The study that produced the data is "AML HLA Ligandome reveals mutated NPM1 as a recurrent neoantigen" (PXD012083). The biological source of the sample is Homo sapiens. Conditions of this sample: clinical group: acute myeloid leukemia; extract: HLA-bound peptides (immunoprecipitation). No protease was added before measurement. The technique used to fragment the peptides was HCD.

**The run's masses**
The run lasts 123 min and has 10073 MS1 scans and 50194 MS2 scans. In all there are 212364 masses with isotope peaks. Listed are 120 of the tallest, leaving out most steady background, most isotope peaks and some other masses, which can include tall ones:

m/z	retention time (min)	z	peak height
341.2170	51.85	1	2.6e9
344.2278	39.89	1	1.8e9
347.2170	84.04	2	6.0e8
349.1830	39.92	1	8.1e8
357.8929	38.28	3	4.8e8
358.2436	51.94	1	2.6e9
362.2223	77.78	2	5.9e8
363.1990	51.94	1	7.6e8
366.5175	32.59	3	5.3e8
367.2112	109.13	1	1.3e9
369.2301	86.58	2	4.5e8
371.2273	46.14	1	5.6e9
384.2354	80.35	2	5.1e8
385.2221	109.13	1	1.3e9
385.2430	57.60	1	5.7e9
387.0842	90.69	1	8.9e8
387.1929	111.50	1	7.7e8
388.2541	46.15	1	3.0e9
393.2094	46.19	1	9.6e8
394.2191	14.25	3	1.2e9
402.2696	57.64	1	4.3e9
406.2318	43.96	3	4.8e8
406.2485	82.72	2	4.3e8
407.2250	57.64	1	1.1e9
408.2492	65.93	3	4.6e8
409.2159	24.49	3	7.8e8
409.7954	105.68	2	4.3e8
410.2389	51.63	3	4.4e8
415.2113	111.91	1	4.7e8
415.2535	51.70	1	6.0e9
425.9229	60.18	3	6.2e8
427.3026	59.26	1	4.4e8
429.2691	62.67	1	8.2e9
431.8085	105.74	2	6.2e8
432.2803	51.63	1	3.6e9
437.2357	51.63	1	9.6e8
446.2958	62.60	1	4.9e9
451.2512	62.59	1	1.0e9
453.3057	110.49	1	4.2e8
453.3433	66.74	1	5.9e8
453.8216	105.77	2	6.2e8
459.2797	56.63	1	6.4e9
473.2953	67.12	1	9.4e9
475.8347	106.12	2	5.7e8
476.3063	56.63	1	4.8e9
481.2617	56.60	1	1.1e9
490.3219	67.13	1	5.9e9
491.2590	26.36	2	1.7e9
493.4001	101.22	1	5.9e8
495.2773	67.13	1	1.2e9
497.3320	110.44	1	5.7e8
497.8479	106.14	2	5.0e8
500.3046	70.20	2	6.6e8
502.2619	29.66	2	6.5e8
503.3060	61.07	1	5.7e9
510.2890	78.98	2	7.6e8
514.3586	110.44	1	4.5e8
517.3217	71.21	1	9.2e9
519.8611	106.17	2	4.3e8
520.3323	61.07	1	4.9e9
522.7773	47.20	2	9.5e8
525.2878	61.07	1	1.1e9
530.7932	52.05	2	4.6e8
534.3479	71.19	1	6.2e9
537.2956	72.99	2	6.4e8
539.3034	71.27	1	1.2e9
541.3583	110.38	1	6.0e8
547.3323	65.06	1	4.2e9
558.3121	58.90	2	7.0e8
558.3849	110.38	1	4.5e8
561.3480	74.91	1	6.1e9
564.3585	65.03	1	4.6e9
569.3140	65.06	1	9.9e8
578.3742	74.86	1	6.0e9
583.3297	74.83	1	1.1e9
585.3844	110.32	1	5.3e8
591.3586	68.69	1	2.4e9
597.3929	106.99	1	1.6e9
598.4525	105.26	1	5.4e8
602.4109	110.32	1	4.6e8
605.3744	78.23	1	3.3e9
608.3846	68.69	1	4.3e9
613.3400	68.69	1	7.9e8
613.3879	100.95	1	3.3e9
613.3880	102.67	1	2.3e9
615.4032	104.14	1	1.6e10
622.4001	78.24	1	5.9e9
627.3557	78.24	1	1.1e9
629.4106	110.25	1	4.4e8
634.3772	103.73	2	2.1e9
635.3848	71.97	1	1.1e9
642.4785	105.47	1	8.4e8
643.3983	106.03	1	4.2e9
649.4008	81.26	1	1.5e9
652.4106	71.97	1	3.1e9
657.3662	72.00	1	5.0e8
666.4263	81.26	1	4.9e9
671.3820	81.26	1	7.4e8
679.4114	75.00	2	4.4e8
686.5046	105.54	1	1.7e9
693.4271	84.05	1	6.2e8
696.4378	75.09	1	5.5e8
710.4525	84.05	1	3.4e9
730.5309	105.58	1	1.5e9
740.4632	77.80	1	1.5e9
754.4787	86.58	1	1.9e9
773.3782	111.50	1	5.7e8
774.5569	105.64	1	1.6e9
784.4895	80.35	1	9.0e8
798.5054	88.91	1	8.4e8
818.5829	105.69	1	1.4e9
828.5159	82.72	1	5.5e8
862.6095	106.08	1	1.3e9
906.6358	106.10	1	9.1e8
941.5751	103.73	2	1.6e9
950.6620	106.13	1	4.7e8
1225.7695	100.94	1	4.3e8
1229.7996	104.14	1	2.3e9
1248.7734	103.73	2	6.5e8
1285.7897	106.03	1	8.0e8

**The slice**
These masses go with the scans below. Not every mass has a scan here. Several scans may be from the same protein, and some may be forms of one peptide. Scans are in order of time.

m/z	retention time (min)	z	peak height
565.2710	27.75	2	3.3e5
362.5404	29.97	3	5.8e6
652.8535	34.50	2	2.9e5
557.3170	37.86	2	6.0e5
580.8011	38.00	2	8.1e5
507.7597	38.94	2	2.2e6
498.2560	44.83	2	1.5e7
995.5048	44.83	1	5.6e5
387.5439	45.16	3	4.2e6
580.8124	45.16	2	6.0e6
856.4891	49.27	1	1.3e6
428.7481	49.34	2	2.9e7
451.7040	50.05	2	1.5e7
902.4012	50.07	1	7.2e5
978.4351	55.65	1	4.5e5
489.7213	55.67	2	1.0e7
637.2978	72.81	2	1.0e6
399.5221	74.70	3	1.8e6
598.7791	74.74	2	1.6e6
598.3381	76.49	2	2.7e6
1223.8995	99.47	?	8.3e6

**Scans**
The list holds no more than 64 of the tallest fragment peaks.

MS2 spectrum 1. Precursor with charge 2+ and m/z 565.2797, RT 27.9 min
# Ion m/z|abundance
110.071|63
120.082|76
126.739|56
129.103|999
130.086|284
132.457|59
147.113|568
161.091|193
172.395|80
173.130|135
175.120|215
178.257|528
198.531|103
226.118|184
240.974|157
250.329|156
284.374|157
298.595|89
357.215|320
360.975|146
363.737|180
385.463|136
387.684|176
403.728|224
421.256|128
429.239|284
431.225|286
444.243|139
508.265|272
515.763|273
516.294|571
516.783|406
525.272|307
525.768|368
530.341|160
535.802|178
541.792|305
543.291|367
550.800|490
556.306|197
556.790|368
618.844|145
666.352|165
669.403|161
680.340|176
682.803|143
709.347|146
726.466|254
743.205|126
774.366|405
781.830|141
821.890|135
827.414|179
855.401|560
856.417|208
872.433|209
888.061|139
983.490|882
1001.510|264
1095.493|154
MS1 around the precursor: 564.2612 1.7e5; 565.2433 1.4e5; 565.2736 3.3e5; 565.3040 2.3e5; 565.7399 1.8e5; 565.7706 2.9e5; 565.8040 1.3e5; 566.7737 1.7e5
Peak assignments: no assignments
Best match: unassigned

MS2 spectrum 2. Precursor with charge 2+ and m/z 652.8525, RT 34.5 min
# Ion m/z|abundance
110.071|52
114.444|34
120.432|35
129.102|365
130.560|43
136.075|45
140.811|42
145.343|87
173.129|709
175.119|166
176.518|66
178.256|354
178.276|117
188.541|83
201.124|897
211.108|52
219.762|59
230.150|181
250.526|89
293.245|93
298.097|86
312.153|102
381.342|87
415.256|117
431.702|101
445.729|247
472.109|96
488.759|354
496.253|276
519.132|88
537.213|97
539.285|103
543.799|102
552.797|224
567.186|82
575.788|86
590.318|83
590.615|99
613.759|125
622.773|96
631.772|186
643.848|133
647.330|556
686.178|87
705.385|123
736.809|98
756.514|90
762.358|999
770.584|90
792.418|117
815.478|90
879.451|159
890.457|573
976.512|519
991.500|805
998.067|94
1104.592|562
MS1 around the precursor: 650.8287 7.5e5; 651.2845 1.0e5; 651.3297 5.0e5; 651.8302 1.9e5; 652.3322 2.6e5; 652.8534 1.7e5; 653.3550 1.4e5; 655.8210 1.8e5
Peak assignments: 175.119 -> y1 +R, 647.330 -> y6, 762.358 -> y7 +D, 890.457 -> y8 +K, 445.729 -> y8++, 991.500 -> y9 +T, 496.253 -> y9++, 1104.592 -> y10 +I, 552.797 -> y10++, 201.124 -> b2 +TV, 415.256 -> b4 +IT, 173.129 -> a2, 643.848 -> p-H2O++, 230.150 -> int(TK)
Best match: TVITKDGGMVQR
Certainty: 0.99
Alternative assignments: none in contention

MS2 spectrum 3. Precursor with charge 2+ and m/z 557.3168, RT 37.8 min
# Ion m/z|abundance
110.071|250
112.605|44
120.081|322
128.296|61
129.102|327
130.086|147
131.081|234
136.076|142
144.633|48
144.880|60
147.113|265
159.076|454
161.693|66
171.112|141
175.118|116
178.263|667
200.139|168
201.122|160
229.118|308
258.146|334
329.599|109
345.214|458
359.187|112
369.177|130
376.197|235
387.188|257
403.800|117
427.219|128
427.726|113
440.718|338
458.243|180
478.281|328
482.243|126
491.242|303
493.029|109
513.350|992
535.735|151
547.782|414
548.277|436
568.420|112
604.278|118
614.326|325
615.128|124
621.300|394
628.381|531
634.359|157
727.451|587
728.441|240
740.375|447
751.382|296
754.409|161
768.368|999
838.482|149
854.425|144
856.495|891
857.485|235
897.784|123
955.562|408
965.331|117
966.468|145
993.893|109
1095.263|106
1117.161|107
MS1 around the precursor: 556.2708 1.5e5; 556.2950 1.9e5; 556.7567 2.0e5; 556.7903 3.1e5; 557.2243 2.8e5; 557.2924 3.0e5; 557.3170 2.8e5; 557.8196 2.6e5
Peak assignments: 147.113 -> y1 +K, 513.350 -> y4 +PIR, 628.381 -> y5 +D, 727.451 -> y6 +V, 856.495 -> y7 +E, 955.562 -> y8 +V, 478.281 -> y8++, 159.076 -> b2 +SA, 258.146 -> b3 +V, 387.188 -> b4 +E, 129.102 -> y1-H2O, 130.086 -> y1-NH3, 838.482 -> y7-H2O, 369.177 -> b4-H2O, 131.081 -> a2
Best match: SAVEVDPIRK
Certainty: 0.99
Alternative assignments: none in contention

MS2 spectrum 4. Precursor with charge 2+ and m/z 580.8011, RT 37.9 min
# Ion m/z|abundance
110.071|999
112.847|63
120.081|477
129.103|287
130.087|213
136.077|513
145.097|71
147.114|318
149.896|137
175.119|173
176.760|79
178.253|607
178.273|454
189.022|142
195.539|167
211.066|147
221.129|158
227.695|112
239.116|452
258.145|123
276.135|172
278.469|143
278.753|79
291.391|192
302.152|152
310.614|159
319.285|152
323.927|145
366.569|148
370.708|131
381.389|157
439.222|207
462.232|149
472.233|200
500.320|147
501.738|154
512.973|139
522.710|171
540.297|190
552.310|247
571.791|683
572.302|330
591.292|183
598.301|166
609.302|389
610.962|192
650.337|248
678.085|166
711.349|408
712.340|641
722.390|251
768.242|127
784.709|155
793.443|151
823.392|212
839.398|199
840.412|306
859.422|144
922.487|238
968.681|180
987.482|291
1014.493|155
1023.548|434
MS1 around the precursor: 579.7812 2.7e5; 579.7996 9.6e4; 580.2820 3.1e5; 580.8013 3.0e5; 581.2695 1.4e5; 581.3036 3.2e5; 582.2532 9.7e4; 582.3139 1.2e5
Peak assignments: 147.114 -> y1 +K, 439.222 -> y3 +YE, 552.310 -> y4 +L, 793.443 -> y7 +GAI, 922.487 -> y8 +E, 1023.548 -> y9 +T, 239.116 -> b2 +HT, 609.302 -> b6, 722.390 -> b7 +L, 1014.493 -> b9 +YE, 129.103 -> y1-H2O, 130.087 -> y1-NH3, 258.145 -> y2-H2O, 591.292 -> b6-H2O, 571.791 -> p-H2O++, 572.302 -> p-NH3++, 110.071 -> Imm-H, 136.077 -> Imm-Y
Best match: HTEGAILYEK
Certainty: 0.99
Alternative assignments: none in contention

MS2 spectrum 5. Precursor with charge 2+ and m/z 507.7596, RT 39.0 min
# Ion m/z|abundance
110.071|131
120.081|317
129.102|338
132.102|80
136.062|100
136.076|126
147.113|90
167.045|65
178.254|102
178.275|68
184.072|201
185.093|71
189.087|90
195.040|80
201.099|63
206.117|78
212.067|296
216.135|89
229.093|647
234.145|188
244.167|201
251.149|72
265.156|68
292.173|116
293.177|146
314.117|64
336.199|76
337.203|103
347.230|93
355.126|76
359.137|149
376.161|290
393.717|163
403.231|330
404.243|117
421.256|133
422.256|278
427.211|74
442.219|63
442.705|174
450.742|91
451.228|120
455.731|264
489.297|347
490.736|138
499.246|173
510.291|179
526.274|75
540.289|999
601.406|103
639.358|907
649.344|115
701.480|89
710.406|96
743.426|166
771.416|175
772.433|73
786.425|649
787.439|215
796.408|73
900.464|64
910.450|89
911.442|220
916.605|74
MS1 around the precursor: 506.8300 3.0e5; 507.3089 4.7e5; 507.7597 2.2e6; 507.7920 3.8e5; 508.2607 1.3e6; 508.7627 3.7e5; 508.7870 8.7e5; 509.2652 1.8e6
Peak assignments: 132.102 -> y1 +L, 403.231 -> y3 +RD, 540.289 -> y4 +H, 639.358 -> y5 +V, 786.425 -> y6 +F, 393.717 -> y6++, 900.464 -> y7 +N, 450.742 -> y7++, 229.093 -> b2 +NN, 376.161 -> b3 +F, 212.067 -> b2-NH3, 359.137 -> b3-NH3, 201.099 -> a2, 499.246 -> p-NH3++, 110.071 -> Imm-H, 120.081 -> Imm-F
Best match: NNFVHRDL
Certainty: 0.99
Alternative assignments: none in contention

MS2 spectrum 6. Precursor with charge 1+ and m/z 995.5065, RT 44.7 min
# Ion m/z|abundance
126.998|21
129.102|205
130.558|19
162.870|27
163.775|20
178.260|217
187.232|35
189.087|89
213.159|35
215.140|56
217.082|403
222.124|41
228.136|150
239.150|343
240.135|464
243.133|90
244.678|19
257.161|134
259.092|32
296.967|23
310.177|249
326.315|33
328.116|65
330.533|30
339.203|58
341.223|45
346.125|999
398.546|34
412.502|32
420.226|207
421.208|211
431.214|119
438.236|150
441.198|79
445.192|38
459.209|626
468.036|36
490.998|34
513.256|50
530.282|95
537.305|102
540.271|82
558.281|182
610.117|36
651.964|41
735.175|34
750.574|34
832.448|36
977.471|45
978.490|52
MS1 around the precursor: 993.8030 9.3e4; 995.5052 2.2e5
Peak assignments: 310.177 -> y2 +KY, 438.236 -> y3 +Q, 537.305 -> y4 +V, 217.082 -> b2 +SE, 346.125 -> b3 +E, 459.209 -> b4 +L, 558.281 -> b5 +V, 420.226 -> y3-H2O, 441.198 -> b4-H2O, 540.271 -> b5-H2O, 189.087 -> a2, 431.214 -> a4, 530.282 -> a5, 213.159 -> int(LV), 215.140 -> int(EL-CO), 228.136 -> int(VQ), 243.133 -> int(EL), 257.161 -> int(QK), 259.092 -> int(EE)
Best match: SEELVQKY
Certainty: 0.99
Alternative assignments: none in contention

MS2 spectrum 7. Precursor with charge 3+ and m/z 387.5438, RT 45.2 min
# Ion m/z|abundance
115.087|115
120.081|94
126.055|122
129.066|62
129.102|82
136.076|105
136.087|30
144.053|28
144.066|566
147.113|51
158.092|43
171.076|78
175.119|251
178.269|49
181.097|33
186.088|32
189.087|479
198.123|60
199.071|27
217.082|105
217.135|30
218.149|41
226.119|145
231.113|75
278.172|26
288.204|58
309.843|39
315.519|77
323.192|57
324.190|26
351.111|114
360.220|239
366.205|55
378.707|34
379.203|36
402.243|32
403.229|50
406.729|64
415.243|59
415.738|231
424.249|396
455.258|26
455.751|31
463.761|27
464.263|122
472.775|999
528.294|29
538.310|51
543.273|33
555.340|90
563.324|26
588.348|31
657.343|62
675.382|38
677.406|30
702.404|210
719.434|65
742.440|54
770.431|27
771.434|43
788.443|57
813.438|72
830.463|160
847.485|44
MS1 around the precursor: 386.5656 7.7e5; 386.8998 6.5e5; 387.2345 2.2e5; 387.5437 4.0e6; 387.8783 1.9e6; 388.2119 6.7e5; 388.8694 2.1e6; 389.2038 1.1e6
Peak assignments: 175.119 -> y1 +R, 288.204 -> y2 +L, 719.434 -> y5 +FQR, 360.220 -> y5++, 847.485 -> y6 +Q, 424.249 -> y6++, 472.775 -> y7++ +P, 315.519 -> y7+++, 217.082 -> b2 +DT, 158.092 -> y1-NH3, 555.340 -> y4-NH3, 278.172 -> y4-NH3++, 702.404 -> y5-NH3, 830.463 -> y6-NH3, 415.738 -> y6-NH3++, 464.263 -> y7-NH3++, 199.071 -> b2-H2O, 189.087 -> a2, 198.123 -> int(PQ-CO), 226.119 -> int(PQ), 657.343 -> int(PQFQR), 770.431 -> int(PQFQRL), 120.081 -> Imm-F
Best match: DTPQFQRLR
Certainty: 0.99
Alternative assignments: none in contention

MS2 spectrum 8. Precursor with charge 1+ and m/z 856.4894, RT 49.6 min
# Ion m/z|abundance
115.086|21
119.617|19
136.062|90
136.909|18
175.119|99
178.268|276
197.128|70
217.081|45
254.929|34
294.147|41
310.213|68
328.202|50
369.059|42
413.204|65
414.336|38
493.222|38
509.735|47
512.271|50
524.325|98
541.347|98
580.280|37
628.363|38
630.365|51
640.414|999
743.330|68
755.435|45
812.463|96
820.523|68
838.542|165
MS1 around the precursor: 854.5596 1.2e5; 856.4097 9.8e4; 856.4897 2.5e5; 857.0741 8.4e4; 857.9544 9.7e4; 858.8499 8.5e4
Peak assignments: 175.119 -> y1 +R, 541.347 -> y5, 640.414 -> y6 +V, 755.435 -> y7 +D, 217.081 -> b2 +TD, 413.204 -> b4 +VP, 512.271 -> b5 +V, 524.325 -> y5-NH3, 197.128 -> int(VP), 310.213 -> int(PVI)
Best match: TDVPVIGR
Certainty: 0.90
Alternative assignments: SEVPVARV, 0.05

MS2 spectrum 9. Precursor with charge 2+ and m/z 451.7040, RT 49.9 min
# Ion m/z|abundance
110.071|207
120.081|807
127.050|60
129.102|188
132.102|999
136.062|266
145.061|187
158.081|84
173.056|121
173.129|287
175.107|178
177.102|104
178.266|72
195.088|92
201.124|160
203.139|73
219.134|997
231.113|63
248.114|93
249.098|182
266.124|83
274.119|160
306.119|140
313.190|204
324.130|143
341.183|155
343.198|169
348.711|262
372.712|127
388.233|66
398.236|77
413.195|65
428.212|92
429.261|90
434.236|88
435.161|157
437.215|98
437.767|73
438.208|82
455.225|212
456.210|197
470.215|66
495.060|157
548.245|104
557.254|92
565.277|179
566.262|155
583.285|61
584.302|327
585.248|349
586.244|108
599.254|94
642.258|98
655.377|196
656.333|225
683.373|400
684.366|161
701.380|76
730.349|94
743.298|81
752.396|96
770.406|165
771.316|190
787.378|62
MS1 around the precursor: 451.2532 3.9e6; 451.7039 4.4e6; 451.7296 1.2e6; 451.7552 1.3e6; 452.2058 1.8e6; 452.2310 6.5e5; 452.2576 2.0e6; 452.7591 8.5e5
Peak assignments: 132.102 -> y1 +L, 455.225 -> y4 +HGE, 583.285 -> y5 +Q, 730.349 -> y6 +F, 787.378 -> y7 +G, 173.056 -> b2 +DG, 585.248 -> b5 +FQH, 642.258 -> b6 +G, 771.316 -> b7 +E, 437.215 -> y4-H2O, 565.277 -> y5-H2O, 566.262 -> y5-NH3, 145.061 -> a2, 306.119 -> int(HGE-H2O), 324.130 -> int(HGE), 413.195 -> int(FQH), 470.215 -> int(GFQH), 110.071 -> Imm-H, 120.081 -> Imm-F
Best match: DGFQHGEL
Certainty: 0.98
Alternative assignments: none in contention

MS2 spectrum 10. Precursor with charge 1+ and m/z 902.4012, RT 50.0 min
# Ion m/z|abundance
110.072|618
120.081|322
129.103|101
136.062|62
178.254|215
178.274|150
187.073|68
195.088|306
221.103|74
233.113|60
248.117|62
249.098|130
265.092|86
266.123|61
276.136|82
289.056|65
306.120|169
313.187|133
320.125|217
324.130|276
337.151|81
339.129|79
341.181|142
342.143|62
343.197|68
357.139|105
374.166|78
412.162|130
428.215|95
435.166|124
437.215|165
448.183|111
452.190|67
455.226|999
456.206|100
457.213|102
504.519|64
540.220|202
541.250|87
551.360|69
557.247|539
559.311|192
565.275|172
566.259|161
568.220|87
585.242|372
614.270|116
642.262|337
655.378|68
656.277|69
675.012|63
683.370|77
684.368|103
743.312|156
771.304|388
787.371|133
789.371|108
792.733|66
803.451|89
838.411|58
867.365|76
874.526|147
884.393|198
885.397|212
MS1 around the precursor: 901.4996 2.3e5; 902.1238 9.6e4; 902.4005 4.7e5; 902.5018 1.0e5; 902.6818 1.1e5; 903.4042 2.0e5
The same neutral mass as scan 9, in a different charge state and at about the same time. Recurring here: that scan's b5, b6, b7, y4 and y7.
Peak assignments: 455.226 -> y4, 787.371 -> y7 +GFQ, 320.125 -> b3 +DGF, 448.183 -> b4 +Q, 585.242 -> b5 +H, 642.262 -> b6 +G, 771.304 -> b7 +E, 437.215 -> y4-H2O, 565.275 -> y5-H2O, 566.259 -> y5-NH3, 568.220 -> b5-NH3, 557.247 -> a5, 614.270 -> a6, 743.312 -> a7, 884.393 -> p-H2O, 187.073 -> int(GE), 195.088 -> int(HG), 266.123 -> int(QH), 276.136 -> int(FQ), 306.120 -> int(HGE-H2O), 324.130 -> int(HGE), 452.190 -> int(QHGE), 110.072 -> Imm-H, 120.081 -> Imm-F, 885.397 -> p-H2O 13C
Best match: DGFQHGEL
Certainty: 0.99
Alternative assignments: none in contention

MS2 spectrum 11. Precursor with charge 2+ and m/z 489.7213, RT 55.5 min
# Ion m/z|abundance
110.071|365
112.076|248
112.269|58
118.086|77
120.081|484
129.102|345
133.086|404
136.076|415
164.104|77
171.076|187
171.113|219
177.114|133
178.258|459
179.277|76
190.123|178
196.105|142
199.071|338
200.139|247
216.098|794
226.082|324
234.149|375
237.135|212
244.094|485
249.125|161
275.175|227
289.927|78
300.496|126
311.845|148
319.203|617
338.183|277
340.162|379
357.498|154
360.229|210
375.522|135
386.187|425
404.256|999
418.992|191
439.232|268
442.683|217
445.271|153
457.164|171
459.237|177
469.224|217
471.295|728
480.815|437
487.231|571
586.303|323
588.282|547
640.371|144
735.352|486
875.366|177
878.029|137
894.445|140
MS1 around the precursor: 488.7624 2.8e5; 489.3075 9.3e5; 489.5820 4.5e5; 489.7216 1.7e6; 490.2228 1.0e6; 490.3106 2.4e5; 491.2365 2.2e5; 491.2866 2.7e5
Peak assignments: 249.125 -> y2 +VM, 386.187 -> y3 +H, 487.231 -> y4 +T, 588.282 -> y5 +T, 735.352 -> y6 +F, 244.094 -> b2 +NE, 469.224 -> y4-H2O, 226.082 -> b2-H2O, 216.098 -> a2, 338.183 -> int(THV), 340.162 -> int(TTH), 439.232 -> int(TTHV), 110.071 -> Imm-H, 120.081 -> Imm-F
Best match: NEFTTHVM
Certainty: 0.99
Alternative assignments: none in contention

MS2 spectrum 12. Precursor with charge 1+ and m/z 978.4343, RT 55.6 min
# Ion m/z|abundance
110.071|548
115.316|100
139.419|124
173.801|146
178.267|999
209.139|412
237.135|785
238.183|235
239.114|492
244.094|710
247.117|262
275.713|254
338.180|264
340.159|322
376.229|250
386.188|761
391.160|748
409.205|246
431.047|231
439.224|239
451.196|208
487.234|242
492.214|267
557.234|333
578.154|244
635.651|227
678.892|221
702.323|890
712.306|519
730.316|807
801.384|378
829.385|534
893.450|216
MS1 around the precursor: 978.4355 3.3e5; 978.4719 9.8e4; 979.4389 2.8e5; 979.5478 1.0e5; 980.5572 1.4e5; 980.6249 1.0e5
The same neutral mass as scan 11, in a different charge state and at about the same time. The peaks in common include that scan's b2, y3 and y4.
Peak assignments: 386.188 -> y3 +HVM, 487.234 -> y4 +T, 244.094 -> b2 +NE, 391.160 -> b3 +F, 492.214 -> b4 +T, 730.316 -> b6 +TH, 829.385 -> b7 +V, 712.306 -> b6-H2O, 702.323 -> a6, 338.180 -> int(THV), 110.071 -> Imm-H
Best match: NEFTTHVM
Certainty: 0.99
Alternative assignments: none in contention

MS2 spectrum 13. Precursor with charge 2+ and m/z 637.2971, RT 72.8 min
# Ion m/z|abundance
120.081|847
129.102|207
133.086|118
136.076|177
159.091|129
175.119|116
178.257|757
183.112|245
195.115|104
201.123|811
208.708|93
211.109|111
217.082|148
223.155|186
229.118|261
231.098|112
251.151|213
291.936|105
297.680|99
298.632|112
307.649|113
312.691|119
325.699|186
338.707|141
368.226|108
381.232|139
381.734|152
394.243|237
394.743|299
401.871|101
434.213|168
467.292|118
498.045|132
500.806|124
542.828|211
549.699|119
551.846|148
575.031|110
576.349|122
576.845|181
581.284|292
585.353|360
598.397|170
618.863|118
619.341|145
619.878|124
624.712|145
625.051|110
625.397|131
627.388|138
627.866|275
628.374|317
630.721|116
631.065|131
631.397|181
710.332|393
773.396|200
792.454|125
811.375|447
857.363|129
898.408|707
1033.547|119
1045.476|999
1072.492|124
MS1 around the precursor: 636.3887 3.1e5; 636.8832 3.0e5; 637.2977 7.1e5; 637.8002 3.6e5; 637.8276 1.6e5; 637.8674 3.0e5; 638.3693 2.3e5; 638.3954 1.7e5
Peak assignments: 175.119 -> y1 +R, 434.213 -> y3 +QM, 581.284 -> y4 +F, 710.332 -> y5 +E, 811.375 -> y6 +T, 898.408 -> y7 +S, 1045.476 -> y8 +F, 229.118 -> b2 +EV, 211.109 -> b2-H2O, 201.123 -> a2, 120.081 -> Imm-F
Best match: EVFSTEFQMR
Certainty: 0.99
Alternative assignments: none in contention

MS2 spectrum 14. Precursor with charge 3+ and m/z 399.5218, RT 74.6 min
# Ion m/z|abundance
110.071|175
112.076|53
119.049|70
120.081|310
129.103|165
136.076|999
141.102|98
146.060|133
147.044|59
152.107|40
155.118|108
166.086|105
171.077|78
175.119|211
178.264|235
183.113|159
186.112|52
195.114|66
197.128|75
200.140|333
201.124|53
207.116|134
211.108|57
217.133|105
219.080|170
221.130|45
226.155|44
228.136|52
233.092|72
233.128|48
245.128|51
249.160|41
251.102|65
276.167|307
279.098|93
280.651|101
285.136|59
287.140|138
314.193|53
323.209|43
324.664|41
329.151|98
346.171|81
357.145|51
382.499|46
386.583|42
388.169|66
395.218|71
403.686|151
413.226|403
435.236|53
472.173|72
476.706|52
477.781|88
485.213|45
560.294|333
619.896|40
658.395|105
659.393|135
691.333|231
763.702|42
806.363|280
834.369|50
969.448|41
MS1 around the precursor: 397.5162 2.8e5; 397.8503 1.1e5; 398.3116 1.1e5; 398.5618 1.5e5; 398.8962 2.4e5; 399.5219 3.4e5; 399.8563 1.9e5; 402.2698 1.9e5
Peak assignments: 175.119 -> y1 +R, 276.167 -> y2 +T, 413.226 -> y3 +H, 207.116 -> y3++, 560.294 -> y4 +F, 280.651 -> y4++, 691.333 -> y5 +M, 346.171 -> y5++, 806.363 -> y6 +D, 403.686 -> y6++, 485.213 -> y7++ +Y, 228.136 -> b2 +NL, 395.218 -> y3-H2O, 476.706 -> y7-NH3++, 211.108 -> b2-NH3, 200.140 -> a2, 251.102 -> int(YD-CO), 279.098 -> int(YD), 285.136 -> int(FH), 110.071 -> Imm-H, 120.081 -> Imm-F, 136.076 -> Imm-Y
Best match: NLYDMFHTR
Certainty: 0.99
Alternative assignments: none in contention

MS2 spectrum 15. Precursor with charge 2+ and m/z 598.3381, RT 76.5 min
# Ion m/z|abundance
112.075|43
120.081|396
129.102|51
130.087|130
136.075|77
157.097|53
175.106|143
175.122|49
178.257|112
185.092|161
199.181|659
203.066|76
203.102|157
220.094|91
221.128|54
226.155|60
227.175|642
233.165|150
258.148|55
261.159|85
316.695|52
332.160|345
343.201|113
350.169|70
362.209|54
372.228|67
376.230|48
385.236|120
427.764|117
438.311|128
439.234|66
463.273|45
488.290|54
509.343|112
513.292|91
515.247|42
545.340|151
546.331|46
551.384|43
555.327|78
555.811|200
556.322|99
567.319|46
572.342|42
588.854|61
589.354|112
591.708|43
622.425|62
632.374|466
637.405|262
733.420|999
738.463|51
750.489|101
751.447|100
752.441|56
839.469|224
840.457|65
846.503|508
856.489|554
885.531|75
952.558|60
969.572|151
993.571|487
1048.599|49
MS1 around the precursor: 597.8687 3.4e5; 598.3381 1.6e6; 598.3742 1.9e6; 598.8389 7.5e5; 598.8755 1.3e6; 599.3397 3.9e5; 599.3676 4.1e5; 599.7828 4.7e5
Peak assignments: 175.122 -> y1 +R, 545.340 -> y5, 632.374 -> y6 +S, 733.420 -> y7 +T, 846.503 -> y8 +L, 993.571 -> y9 +F, 203.102 -> b2 +TT, 350.169 -> b3 +F, 488.290 -> y9-H2O++, 185.092 -> b2-H2O, 332.160 -> b3-H2O, 175.106 -> a2, 199.181 -> int(IL-CO), 227.175 -> int(IL), 233.165 -> int(FL-CO), 261.159 -> int(FL), 362.209 -> int(TFL), 120.081 -> Imm-F
Best match: TTFLTSGSILR
Certainty: 0.99
Alternative assignments: none in contention

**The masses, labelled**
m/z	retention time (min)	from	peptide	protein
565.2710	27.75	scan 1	unknown	-
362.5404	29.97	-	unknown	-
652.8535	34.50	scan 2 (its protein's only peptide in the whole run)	TVITKDGGMVQR	CLEC16A (rests on one peptide)
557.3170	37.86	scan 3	SAVEVDPIRK	SH2D3C
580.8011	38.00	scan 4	HTEGAILYEK	SH2D3C
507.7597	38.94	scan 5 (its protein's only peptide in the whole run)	NNFVHRDL	CSK (rests on one peptide)
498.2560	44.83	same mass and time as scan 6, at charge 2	SEELVQKY	RTN4
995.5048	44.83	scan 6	SEELVQKY	RTN4
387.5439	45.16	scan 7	DTPQFQRLR	SAMHD1
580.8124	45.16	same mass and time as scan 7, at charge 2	DTPQFQRLR	SAMHD1
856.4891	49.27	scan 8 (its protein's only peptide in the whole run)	TDVPVIGR	SLC35E2B (rests on one peptide)
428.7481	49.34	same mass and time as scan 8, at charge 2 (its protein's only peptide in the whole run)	TDVPVIGR	SLC35E2B (rests on one peptide)
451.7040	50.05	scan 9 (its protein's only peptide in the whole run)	DGFQHGEL	EBP (rests on one peptide)
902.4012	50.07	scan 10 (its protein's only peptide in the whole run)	DGFQHGEL	EBP (rests on one peptide)
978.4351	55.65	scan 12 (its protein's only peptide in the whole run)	NEFTTHVM	PBX2 (or a close relative) (rests on one peptide)
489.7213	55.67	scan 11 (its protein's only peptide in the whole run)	NEFTTHVM	PBX2 (or a close relative) (rests on one peptide)
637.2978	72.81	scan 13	EVFSTEFQMR	SH2D3C
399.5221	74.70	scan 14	NLYDMFHTR	SAMHD1
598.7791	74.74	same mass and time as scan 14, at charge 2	NLYDMFHTR	SAMHD1
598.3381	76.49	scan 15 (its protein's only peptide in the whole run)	TTFLTSGSILR	ADNP2 (rests on one peptide)
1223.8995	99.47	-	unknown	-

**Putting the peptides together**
- Scans 3, 4 and 13: 3 peptides of SH2 domain-containing protein 3C (SH2D3C, Q8N5H7). These scans cover residues 142-151, 711-720 and 812-821 of its 860 residues.
- Scans 7 and 14: 2 peptides of Deoxynucleoside triphosphate triphosphohydrolase SAMHD1 (SAMHD1, Q9Y3Z3). These scans cover residues 137-145 and 358-366 of its 626 residues.